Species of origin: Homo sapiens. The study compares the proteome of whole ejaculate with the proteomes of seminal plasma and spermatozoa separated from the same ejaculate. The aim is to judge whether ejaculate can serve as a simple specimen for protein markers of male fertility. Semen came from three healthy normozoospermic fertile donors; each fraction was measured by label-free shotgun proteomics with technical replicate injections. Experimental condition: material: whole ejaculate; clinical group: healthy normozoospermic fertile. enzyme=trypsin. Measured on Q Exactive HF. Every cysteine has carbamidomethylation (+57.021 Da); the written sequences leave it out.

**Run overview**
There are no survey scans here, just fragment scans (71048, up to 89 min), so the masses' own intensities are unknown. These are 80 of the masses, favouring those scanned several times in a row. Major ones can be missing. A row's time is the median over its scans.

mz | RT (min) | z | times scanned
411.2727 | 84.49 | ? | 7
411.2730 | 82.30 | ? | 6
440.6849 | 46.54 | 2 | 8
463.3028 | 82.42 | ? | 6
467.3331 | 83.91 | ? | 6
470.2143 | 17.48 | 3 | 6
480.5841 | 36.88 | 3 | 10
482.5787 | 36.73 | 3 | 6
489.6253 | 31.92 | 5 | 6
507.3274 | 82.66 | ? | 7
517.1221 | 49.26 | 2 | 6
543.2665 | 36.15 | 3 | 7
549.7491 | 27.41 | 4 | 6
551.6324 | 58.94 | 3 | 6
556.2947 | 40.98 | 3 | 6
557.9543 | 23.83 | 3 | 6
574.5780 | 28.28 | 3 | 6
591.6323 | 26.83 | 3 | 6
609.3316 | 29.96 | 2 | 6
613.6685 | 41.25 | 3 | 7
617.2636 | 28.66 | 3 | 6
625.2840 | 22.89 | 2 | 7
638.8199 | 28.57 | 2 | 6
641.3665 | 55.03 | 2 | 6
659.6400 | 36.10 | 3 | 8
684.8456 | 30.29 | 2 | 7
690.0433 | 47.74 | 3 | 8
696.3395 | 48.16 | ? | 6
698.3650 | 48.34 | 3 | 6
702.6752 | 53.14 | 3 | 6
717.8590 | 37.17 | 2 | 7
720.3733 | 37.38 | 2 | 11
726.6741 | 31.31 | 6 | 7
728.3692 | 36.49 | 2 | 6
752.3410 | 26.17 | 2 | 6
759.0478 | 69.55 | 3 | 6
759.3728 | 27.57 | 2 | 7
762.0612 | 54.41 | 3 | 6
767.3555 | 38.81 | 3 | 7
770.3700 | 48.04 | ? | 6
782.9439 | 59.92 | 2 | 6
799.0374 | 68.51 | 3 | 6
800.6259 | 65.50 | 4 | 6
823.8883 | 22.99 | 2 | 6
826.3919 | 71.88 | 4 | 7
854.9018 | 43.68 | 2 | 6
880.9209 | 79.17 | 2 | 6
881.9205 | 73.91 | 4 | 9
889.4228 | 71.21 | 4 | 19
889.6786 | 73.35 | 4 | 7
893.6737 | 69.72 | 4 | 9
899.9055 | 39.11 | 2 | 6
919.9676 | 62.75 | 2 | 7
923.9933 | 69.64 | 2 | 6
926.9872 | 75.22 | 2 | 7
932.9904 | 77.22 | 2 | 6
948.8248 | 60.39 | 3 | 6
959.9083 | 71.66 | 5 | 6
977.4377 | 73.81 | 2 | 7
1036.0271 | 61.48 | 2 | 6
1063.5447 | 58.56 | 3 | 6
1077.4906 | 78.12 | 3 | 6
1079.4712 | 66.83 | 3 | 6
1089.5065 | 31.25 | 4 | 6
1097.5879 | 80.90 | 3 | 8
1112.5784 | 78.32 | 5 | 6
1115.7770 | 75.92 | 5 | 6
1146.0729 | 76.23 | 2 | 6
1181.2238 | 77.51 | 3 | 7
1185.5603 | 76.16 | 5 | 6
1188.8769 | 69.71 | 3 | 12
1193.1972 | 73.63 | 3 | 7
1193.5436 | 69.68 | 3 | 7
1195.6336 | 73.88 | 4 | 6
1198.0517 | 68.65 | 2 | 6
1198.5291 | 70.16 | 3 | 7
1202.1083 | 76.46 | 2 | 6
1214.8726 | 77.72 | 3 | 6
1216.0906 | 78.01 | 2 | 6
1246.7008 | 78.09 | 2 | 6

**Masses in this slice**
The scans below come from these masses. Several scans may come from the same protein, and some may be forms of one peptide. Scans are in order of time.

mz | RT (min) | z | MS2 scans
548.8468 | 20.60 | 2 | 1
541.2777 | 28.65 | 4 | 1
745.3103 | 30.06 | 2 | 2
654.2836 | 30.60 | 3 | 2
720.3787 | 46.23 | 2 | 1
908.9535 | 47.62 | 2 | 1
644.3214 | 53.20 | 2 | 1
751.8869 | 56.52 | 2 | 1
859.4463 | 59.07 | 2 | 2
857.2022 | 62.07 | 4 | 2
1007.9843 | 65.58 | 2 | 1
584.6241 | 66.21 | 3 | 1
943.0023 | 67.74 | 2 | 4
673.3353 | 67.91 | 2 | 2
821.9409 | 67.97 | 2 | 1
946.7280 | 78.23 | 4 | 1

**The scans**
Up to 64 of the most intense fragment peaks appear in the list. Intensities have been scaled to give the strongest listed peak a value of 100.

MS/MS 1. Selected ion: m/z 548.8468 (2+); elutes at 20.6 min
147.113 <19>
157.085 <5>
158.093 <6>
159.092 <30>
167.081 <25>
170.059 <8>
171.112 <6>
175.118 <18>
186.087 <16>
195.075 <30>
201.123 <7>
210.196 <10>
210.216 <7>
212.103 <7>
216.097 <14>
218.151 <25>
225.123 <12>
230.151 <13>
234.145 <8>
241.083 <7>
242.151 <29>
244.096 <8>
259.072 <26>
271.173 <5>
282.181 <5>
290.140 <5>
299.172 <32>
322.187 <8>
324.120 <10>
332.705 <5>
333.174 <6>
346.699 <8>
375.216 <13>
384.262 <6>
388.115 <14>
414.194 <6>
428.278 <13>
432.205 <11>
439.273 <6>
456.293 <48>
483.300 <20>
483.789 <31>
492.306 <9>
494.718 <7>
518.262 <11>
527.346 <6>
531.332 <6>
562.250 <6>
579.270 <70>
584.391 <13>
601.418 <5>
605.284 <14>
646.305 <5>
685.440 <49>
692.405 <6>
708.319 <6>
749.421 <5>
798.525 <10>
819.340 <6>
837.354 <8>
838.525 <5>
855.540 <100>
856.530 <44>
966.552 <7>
Fragment annotation:
175.118: y1
685.440: y6
798.525: y7
855.540: y8
428.278: y8++
242.151: b2
299.172: b3
158.093: y1-NH3
838.525: y8-NH3
225.123: b2-NH3
271.173: a3
Sequence: QLGLPTALKR [0.50]
Protein: mRNA turnover protein 4 homolog (MRTO4, Q9UKD2), if the peptide is right

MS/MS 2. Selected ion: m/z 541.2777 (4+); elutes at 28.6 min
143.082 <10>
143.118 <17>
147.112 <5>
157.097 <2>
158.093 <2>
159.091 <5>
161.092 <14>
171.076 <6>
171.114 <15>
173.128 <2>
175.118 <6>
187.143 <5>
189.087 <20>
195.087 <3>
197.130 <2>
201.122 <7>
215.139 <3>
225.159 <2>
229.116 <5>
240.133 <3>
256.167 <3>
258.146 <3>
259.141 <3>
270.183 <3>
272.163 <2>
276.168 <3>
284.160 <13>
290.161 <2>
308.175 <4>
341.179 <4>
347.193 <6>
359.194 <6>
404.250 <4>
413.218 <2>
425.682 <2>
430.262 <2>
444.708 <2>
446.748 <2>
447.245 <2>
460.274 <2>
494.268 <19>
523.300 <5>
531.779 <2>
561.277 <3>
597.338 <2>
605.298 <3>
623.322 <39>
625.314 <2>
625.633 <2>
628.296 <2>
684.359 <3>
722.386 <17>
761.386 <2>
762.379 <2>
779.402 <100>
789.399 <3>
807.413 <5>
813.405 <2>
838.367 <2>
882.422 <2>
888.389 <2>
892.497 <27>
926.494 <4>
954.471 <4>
Fragment annotation:
147.112: y1
347.193: y3
460.274: y4
597.338: y5
684.359: y6
813.405: y7
926.494: y8
789.399: y14++
882.422: y15++
171.114: b2
270.183: b3
258.146: y2-H2O
290.161: y5-H2O++
143.118: a2
159.091: imm W
Sequence: VAVEWDKDHGVLESHLAEK [0.99]
Protein: Soluble calcium-activated nucleotidase 1 (CANT1, Q8WVQ1)

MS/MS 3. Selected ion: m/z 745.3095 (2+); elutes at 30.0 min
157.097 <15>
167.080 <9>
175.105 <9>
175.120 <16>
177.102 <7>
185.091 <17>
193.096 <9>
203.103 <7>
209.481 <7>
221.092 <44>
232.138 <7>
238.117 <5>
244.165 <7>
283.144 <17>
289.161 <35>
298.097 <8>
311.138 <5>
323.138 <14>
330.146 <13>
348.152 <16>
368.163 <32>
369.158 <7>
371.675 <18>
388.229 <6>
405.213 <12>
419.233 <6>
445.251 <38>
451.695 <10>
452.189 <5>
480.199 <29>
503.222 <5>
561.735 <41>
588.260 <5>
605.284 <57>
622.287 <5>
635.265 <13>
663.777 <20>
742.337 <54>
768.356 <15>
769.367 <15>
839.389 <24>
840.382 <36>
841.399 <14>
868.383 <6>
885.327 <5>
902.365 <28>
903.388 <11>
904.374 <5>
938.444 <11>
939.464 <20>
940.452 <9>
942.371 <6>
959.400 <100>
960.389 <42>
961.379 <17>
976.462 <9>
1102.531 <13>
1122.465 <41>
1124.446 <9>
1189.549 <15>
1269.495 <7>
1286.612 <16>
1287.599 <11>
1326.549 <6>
Fragment annotation:
175.120: y1
232.138: y2
289.161: y3
388.229: y4
445.251: y5
605.284: y6
742.337: y7
371.675: y7++
902.365: y8
451.695: y8++
959.400: y9
480.199: y9++
1122.465: y10
561.735: y10++
635.265: y11++
1326.549: y12
663.777: y12++
221.092: b2
368.163: b3
885.327: b7
588.260: y6-NH3
942.371: y9-NH3
193.096: a2
157.097: internal GV
283.144: internal FY-CO
298.097: internal CH
311.138: internal FY
Sequence: YGFYGCHCGVGGR [0.99]
Protein: Phospholipase A2, membrane associated (PLA2G2A, P14555)

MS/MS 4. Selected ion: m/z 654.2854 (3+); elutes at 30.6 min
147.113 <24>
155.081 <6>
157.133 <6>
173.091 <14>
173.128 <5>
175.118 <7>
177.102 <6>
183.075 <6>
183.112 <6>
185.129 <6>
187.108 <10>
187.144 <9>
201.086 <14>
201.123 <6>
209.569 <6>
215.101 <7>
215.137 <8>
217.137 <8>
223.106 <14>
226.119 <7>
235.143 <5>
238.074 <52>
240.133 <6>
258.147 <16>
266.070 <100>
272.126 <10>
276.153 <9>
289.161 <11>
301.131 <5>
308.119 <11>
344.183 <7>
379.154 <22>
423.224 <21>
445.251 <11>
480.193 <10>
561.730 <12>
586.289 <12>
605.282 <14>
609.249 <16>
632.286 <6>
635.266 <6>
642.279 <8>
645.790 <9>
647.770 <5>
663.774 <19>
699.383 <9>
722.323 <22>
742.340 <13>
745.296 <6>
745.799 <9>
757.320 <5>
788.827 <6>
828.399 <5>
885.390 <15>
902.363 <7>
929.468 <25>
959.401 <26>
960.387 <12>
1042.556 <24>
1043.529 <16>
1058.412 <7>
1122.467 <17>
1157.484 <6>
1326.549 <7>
Compared with scan 3, the neutral mass is about 471.23 Da heavier. The peaks in common include scan 3's y8, y9, y9++, y10, y10++, y11++, y12 and y12++.
Fragment annotation:
175.118: y1
289.161: y3
445.251: y5
605.282: y6
742.340: y7
902.363: y8
959.401: y9
480.193: y9++
1122.467: y10
561.730: y10++
635.266: y11++
1326.549: y12
663.774: y12++
745.296: y13++
788.827: y14++
201.086: b2
272.126: b3
183.075: b2-H2O
173.091: a2
745.799: y13++ M+1
Sequence: EAALSYGFYGCHCGVGGR [0.99]
Protein: Phospholipase A2, membrane associated (PLA2G2A, P14555)

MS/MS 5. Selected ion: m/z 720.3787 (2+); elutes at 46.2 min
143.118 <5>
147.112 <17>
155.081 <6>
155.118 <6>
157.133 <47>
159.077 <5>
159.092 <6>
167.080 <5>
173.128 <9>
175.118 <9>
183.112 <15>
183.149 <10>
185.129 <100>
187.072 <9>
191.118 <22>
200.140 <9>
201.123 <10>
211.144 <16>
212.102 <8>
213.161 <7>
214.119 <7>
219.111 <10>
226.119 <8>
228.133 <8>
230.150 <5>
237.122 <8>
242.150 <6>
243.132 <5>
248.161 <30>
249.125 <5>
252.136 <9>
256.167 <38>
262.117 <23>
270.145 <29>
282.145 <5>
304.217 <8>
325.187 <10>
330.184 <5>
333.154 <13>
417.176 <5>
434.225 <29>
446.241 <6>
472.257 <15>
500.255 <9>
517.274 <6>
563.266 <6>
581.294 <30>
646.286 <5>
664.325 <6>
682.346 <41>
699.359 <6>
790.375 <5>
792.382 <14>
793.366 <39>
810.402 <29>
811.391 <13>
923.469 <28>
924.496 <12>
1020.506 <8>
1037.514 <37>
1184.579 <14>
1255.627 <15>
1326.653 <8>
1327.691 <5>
Fragment annotation:
147.112: y1
248.161: y2
434.225: y4
581.294: y5
682.346: y6
810.402: y7
923.469: y8
1037.514: y9
1184.579: y10
1255.627: y11
1326.653: y12
185.129: b2
256.167: b3
517.274: b5
230.150: y2-H2O
664.325: y6-H2O
792.382: y7-H2O
793.366: y7-NH3
1020.506: y9-NH3
500.255: b5-NH3
157.133: a2
159.077: internal GE-CO
187.072: internal GE
191.118: internal AF-CO
200.140: internal NI-CO
219.111: internal AF
228.133: internal NI
242.150: internal IQ
249.125: internal TF
262.117: internal FN
333.154: internal AFN
446.241: internal AFNI
Sequence: IAAFNIQTFGETK [0.99]
Protein: Deoxyribonuclease-1 (DNASE1, P24855)

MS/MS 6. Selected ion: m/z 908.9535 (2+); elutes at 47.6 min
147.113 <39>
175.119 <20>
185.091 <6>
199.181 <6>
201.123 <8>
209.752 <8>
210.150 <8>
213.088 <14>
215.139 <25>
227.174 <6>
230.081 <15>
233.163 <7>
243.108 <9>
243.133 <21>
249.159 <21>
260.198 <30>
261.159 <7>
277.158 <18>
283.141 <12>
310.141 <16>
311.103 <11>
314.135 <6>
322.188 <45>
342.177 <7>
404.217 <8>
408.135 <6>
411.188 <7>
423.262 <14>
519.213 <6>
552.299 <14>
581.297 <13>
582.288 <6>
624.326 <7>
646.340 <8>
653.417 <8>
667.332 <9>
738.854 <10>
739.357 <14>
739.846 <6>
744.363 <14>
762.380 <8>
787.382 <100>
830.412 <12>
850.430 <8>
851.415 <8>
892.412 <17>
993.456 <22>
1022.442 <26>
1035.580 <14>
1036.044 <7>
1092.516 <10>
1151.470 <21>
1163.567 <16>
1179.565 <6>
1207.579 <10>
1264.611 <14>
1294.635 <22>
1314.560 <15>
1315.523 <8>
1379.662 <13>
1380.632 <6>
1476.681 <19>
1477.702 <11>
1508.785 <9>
Fragment annotation:
147.113: y1
624.326: y5
1092.516: y9
1179.565: y10
277.158: b2
762.380: y13-NH3++
249.159: a2
Sequence: YLLFTSPQENPWGHK [0.90]
Protein: Diamine oxidase [copper-containing] (AOC1, P19801)
Apparently also in the isolation window: IEPPDTGLYYDEYLK [z=2] - b2 243.133, y2 260.198, y3 423.262, y5 667.332, y7 993.456, y9 1163.567, y10 1264.611

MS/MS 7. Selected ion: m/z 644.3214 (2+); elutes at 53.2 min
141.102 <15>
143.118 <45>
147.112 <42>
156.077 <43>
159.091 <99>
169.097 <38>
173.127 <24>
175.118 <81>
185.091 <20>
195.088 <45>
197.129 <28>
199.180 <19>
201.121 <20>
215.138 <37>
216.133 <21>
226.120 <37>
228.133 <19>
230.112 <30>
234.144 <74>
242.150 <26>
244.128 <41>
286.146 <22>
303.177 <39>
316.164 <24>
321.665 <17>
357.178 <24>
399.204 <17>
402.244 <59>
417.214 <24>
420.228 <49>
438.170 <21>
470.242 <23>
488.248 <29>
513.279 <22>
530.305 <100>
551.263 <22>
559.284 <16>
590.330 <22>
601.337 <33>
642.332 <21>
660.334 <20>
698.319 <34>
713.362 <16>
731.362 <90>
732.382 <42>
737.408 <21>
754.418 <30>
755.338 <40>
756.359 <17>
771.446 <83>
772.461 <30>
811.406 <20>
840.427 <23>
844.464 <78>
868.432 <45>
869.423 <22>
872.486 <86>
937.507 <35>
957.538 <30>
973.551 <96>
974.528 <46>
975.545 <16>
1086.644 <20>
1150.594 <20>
Fragment annotation:
175.118: y1
551.263: y4
698.319: y5
811.406: y6
590.330: b5
Sequence: VDYVIFDNFR [0.90]
Protein: Protein FAM187B (FAM187B, Q17R55)

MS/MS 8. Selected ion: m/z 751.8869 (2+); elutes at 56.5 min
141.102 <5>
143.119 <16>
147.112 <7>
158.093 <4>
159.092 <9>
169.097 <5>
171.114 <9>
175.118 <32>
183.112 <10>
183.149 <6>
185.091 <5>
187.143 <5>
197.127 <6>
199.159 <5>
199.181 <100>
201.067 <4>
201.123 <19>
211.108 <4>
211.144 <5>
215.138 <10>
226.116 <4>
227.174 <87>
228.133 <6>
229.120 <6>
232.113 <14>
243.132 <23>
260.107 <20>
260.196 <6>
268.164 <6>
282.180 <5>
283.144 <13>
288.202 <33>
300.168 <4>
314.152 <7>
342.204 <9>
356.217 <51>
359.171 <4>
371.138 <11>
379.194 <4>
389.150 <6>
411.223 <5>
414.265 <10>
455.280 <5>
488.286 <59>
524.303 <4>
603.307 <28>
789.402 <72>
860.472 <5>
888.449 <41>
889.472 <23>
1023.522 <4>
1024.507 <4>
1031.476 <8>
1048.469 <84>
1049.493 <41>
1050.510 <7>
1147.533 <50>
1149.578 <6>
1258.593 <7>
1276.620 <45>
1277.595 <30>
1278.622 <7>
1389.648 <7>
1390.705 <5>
Fragment annotation:
175.118: y1
288.202: y2
488.286: y4
603.307: y5
789.402: y6
888.449: y7
1048.469: y8
1276.620: y10
227.174: b2
356.217: b3
455.280: b4
158.093: y1-NH3
1031.476: y8-NH3
1258.593: y10-H2O
199.181: a2
201.123: internal EV-CO
211.108: internal EV-H2O
215.138: internal LE-CO
229.120: internal EV
243.132: internal LE
260.107: internal VC
359.171: internal VCV
371.138: internal EVC-H2O
389.150: internal EVC
159.092: imm W
Sequence: ILEVCVWDAELR [0.99]
Protein: DnaJ homolog subfamily C member 3 (DNAJC3, Q13217)

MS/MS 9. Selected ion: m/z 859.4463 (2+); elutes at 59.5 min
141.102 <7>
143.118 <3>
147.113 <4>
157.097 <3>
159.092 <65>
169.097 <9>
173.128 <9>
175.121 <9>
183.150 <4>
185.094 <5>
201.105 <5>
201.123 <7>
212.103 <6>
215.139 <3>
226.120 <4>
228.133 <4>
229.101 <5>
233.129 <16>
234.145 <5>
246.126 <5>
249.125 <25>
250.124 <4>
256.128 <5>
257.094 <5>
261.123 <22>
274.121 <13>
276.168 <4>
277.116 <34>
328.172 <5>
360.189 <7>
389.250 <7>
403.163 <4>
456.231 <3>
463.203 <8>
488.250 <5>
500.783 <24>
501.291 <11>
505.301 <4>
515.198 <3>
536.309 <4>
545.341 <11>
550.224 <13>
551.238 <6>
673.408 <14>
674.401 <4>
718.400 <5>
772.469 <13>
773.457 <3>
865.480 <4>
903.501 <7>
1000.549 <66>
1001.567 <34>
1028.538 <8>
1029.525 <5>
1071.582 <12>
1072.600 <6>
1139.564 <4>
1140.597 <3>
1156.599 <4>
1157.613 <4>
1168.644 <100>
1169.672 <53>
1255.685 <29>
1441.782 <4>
Fragment annotation:
175.121: y1
276.168: y2
389.250: y3
545.341: y5
673.408: y6
772.469: y7
903.501: y8
1000.549: y9
500.783: y9++
1071.582: y10
536.309: y10++
1168.644: y11
1255.685: y12
1441.782: y13
277.116: b2
463.203: b3
550.224: b4
249.125: a2
141.102: internal PA-CO
157.097: internal GV
169.097: internal PA
185.094: internal SP
201.105: internal PM-CO
215.139: internal IT
228.133: internal VQ
229.101: internal PM
256.128: internal SPA
274.121: internal WS
403.163: internal EWS
456.231: internal PMVQ
159.092: imm W
Sequence: FEWSPAPMVQGVITR [0.90]
Protein: Lymphocyte antigen 6L (LY6L, H3BQJ8)

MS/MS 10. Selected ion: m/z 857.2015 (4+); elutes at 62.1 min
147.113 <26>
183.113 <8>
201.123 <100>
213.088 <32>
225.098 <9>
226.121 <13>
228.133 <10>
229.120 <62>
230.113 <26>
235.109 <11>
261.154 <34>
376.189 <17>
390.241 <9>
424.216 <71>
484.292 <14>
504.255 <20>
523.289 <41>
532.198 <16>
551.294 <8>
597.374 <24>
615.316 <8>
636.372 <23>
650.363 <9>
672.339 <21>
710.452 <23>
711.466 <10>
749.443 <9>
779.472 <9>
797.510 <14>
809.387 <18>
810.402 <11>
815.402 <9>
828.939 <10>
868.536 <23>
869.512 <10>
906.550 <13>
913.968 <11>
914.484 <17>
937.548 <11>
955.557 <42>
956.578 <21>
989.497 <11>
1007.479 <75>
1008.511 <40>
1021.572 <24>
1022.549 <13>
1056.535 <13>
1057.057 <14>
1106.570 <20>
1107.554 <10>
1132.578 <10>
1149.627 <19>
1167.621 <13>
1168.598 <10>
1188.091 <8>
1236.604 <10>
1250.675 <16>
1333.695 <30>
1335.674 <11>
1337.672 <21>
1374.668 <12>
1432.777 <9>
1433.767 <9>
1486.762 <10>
Fragment annotation:
147.113: y1
615.316: y5
672.339: y6
809.387: y7
1007.479: y9
504.255: y9++
1106.570: y10
1333.695: y13
1432.777: y14
828.939: y16++
913.968: y18++
1056.535: y21++
484.292: b5
597.374: b6
710.452: b7
868.536: b9
955.557: b10
1167.621: b12
1486.762: b15
989.497: y9-H2O
779.472: b8-H2O
390.241: b8-H2O++
937.548: b10-H2O
1149.627: b12-H2O
228.133: internal VGA
Sequence: KGANLLLSASPDFGDIAVSHVGAVVPTHGFSSFK [0.99]
Protein: Soluble calcium-activated nucleotidase 1 (CANT1, Q8WVQ1)

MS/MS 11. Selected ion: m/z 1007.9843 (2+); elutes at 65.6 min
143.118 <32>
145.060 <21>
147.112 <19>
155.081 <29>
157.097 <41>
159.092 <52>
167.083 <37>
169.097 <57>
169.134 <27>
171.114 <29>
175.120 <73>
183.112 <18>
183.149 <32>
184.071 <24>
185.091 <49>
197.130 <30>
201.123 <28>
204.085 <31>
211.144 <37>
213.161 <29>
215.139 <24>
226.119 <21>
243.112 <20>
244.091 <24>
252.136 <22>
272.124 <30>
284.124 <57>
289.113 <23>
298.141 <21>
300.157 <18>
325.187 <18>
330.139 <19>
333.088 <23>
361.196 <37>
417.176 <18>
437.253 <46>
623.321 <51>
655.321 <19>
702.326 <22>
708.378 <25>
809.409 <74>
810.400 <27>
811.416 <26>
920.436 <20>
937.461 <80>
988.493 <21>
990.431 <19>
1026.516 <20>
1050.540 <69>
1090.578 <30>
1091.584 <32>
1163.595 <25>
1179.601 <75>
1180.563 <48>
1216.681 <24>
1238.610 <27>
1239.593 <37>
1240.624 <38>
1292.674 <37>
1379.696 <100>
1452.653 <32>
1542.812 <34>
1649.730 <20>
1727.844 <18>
Fragment annotation:
175.120: y1
437.253: y3
623.321: y4
809.409: y5
937.461: y6
1050.540: y7
1179.601: y8
1292.674: y9
1379.696: y10
145.060: b2
289.113: b4
920.436: y6-NH3
184.071: b3-H2O
272.124: internal SPS
159.092: imm W
Sequence: GSGSPSYSLEIQWWYVR [0.99]
Protein: V-set and transmembrane domain-containing protein 2-like protein (VSTM2L, Q96N03)

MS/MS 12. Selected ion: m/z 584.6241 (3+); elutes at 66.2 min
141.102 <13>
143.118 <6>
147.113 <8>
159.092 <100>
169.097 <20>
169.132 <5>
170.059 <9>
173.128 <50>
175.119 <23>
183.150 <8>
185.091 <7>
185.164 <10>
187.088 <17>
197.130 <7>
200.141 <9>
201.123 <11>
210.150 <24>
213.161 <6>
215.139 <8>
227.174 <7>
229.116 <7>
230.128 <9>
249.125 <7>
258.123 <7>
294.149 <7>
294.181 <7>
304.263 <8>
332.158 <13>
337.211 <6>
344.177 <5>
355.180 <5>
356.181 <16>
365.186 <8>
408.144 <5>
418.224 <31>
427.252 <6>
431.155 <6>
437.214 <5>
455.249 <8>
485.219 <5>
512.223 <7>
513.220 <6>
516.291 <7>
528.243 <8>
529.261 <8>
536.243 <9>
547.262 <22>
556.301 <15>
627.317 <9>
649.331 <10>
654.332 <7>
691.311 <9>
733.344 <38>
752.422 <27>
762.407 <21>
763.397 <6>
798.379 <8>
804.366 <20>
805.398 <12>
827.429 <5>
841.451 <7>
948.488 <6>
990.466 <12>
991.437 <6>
Fragment annotation:
175.119: y1
418.224: y3
547.262: y4
733.344: y5
804.366: y6
990.466: y7
536.243: b4
649.331: b5
762.407: b6
948.488: b7
344.177: y2-NH3
529.261: y4-H2O
408.144: internal YED
159.092: imm W
Sequence: KYEDLLWAWEGWR [0.99]
Protein: Angiotensin-converting enzyme (ACE, P12821)

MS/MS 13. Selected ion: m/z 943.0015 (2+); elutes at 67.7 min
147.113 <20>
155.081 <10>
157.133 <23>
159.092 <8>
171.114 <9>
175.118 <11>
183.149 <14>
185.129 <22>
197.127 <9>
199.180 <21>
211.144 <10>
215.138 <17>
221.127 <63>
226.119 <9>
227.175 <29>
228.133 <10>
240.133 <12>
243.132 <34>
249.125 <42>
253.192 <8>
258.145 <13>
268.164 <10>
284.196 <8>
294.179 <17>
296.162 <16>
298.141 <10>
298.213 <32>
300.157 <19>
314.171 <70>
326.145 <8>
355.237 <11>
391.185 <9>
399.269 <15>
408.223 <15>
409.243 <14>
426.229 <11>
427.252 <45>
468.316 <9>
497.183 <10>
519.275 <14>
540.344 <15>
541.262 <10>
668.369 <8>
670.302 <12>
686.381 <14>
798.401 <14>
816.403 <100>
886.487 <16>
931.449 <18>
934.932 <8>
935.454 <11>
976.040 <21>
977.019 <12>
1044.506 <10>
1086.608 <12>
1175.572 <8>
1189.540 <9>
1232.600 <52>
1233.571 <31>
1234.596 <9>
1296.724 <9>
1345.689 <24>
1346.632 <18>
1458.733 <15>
Fragment annotation:
147.113: y1
391.185: y3
519.275: y4
816.403: y7
931.449: y8
1044.506: y9
1175.572: y10
1232.600: y11
1345.689: y12
1458.733: y13
243.132: b2
314.171: b3
427.252: b4
540.344: b5
258.145: y2-H2O
798.401: y7-H2O
296.162: b3-H2O
409.243: b4-H2O
215.138: a2
157.133: internal LA-CO
171.114: internal LG
185.129: internal LA
199.180: internal IL-CO
227.175: internal IL
284.196: internal LLG
298.141: internal PAE
298.213: internal LAI
541.262: internal PAEKD
670.302: internal PAEKDE
Sequence: ELAILLGMLDPAEKDEK [0.99]
Protein: Peroxiredoxin-6 (PRDX6, P30041)

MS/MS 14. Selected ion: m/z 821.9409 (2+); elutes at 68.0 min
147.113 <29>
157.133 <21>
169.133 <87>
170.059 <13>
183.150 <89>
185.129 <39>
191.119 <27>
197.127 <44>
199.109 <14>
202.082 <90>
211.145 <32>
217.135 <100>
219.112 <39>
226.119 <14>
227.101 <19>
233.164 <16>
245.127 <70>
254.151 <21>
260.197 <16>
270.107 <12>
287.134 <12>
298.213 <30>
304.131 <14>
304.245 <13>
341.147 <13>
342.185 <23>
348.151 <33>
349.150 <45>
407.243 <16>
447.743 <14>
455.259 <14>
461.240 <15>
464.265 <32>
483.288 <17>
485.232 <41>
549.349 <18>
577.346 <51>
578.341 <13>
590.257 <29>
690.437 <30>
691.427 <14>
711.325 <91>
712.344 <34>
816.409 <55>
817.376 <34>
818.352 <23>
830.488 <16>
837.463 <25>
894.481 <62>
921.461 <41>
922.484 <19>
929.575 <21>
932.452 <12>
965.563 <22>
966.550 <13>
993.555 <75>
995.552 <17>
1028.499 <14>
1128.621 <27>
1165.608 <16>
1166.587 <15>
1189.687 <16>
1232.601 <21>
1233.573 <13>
Fragment annotation:
147.113: y1
816.409: y7
1232.601: y11
185.129: b2
298.213: b3
995.552: b10
157.133: a2
Sequence: AILLGMLDPAEKDEK [0.35]
Protein: Peroxiredoxin-6 (PRDX6, P30041), if the peptide is right

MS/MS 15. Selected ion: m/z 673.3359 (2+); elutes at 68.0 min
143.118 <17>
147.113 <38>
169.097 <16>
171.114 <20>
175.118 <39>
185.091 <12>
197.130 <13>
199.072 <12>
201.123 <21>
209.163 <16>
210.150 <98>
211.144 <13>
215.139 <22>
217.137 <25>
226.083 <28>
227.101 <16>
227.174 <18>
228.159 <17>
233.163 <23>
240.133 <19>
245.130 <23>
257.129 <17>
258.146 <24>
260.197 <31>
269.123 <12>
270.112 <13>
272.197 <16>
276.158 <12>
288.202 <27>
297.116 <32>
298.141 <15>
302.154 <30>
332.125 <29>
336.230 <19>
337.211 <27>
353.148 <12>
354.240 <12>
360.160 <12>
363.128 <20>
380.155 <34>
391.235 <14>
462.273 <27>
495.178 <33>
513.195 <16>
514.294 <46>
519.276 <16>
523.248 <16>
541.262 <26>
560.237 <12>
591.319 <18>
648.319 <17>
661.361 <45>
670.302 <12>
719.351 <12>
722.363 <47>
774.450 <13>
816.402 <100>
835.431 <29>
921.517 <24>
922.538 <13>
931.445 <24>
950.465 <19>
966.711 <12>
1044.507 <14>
Compared with scan 13, the neutral mass is about 539.33 Da lighter. Recurring here: scan 13's y1, y4, y7, y8 and y9.
Fragment annotation:
147.113: y1
276.158: y2
519.276: y4
648.319: y5
719.351: y6
816.402: y7
931.445: y8
1044.507: y9
171.114: b2
302.154: b3
258.146: y2-H2O
143.118: a2
298.141: internal PAE
360.160: internal MLD
541.262: internal PAEKD
670.302: internal PAEKDE
Sequence: LGMLDPAEKDEK [0.99]
Protein: Peroxiredoxin-6 (PRDX6, P30041)

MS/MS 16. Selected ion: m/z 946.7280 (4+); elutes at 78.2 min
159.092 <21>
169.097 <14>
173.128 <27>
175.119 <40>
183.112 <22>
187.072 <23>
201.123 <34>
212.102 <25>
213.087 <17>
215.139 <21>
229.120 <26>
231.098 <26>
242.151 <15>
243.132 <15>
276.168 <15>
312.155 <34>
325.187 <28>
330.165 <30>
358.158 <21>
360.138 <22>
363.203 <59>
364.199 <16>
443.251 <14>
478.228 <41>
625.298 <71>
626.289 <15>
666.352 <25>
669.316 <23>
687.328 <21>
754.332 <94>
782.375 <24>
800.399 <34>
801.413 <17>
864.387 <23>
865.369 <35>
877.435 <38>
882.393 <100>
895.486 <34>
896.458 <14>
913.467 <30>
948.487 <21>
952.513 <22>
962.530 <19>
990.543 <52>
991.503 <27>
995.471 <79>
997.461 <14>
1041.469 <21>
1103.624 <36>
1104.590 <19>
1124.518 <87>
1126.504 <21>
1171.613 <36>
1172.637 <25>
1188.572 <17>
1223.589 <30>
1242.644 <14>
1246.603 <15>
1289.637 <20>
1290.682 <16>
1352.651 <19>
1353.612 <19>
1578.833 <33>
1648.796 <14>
Fragment annotation:
175.119: y1
276.168: y2
363.203: y3
478.228: y4
625.298: y5
754.332: y6
882.393: y7
995.471: y8
1124.518: y9
1223.589: y10
1352.651: y11
896.458: y23+++
201.123: b2
330.165: b3
443.251: b4
687.328: b6
800.399: b7
1578.833: b14
895.486: b16++
864.387: y7-H2O
865.369: y7-NH3
183.112: b2-H2O
312.155: b3-H2O
669.316: b6-H2O
173.128: a2
187.072: internal GE
212.102: internal PN
213.087: internal ET-H2O
215.139: internal EL-CO
229.120: internal DL
231.098: internal ET
242.151: internal LQ
243.132: internal EL
325.187: internal PNI
358.158: internal LED
360.138: internal ETE
Sequence: LSELEDLLPSRPEVPNIIGETEEVELQEFDSTR [0.99]
Protein: DnaJ homolog subfamily A member 2 (DNAJA2, O60884)

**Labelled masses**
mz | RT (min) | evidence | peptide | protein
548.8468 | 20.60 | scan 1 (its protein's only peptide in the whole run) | QLGLPTALKR (uncertain) | MRTO4, if the peptide is right (rests on one peptide)
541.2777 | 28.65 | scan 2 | VAVEWDKDHGVLESHLAEK | CANT1
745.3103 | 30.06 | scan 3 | YGFYGCHCGVGGR | PLA2G2A
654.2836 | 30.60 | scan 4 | EAALSYGFYGCHCGVGGR | PLA2G2A
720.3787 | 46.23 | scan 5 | IAAFNIQTFGETK | DNASE1
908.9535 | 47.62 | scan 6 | YLLFTSPQENPWGHK | AOC1
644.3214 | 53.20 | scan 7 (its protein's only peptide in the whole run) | VDYVIFDNFR | FAM187B (rests on one peptide)
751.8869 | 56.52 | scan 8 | ILEVCVWDAELR | DNAJC3
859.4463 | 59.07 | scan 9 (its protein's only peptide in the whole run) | FEWSPAPMVQGVITR | LY6L (rests on one peptide)
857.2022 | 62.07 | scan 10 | KGANLLLSASPDFGDIAVSHVGAVVPTHGFSSFK | CANT1
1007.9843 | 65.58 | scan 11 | GSGSPSYSLEIQWWYVR | VSTM2L
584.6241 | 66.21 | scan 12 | KYEDLLWAWEGWR | ACE
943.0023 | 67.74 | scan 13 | ELAILLGMLDPAEKDEK | PRDX6
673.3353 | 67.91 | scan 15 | LGMLDPAEKDEK | PRDX6
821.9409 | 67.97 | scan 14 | AILLGMLDPAEKDEK (only a guess) | PRDX6, if the peptide is right
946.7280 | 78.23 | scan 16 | LSELEDLLPSRPEVPNIIGETEEVELQEFDSTR | DNAJA2

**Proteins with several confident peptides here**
- Scans 2 and 10: 2 peptides of Soluble calcium-activated nucleotidase 1 (CANT1, Q8WVQ1). These scans cover residues 143-161 and 315-348 of its 401 residues.
- Scans 3 and 4: 2 peptides of Phospholipase A2, membrane associated (PLA2G2A, P14555). These scans cover residues 36-53 of its 144 residues.
- Scans 13 and 15: 2 peptides of Peroxiredoxin-6 (PRDX6, P30041). These scans cover residues 109-125 of its 224 residues. Scan 14 may belong here too.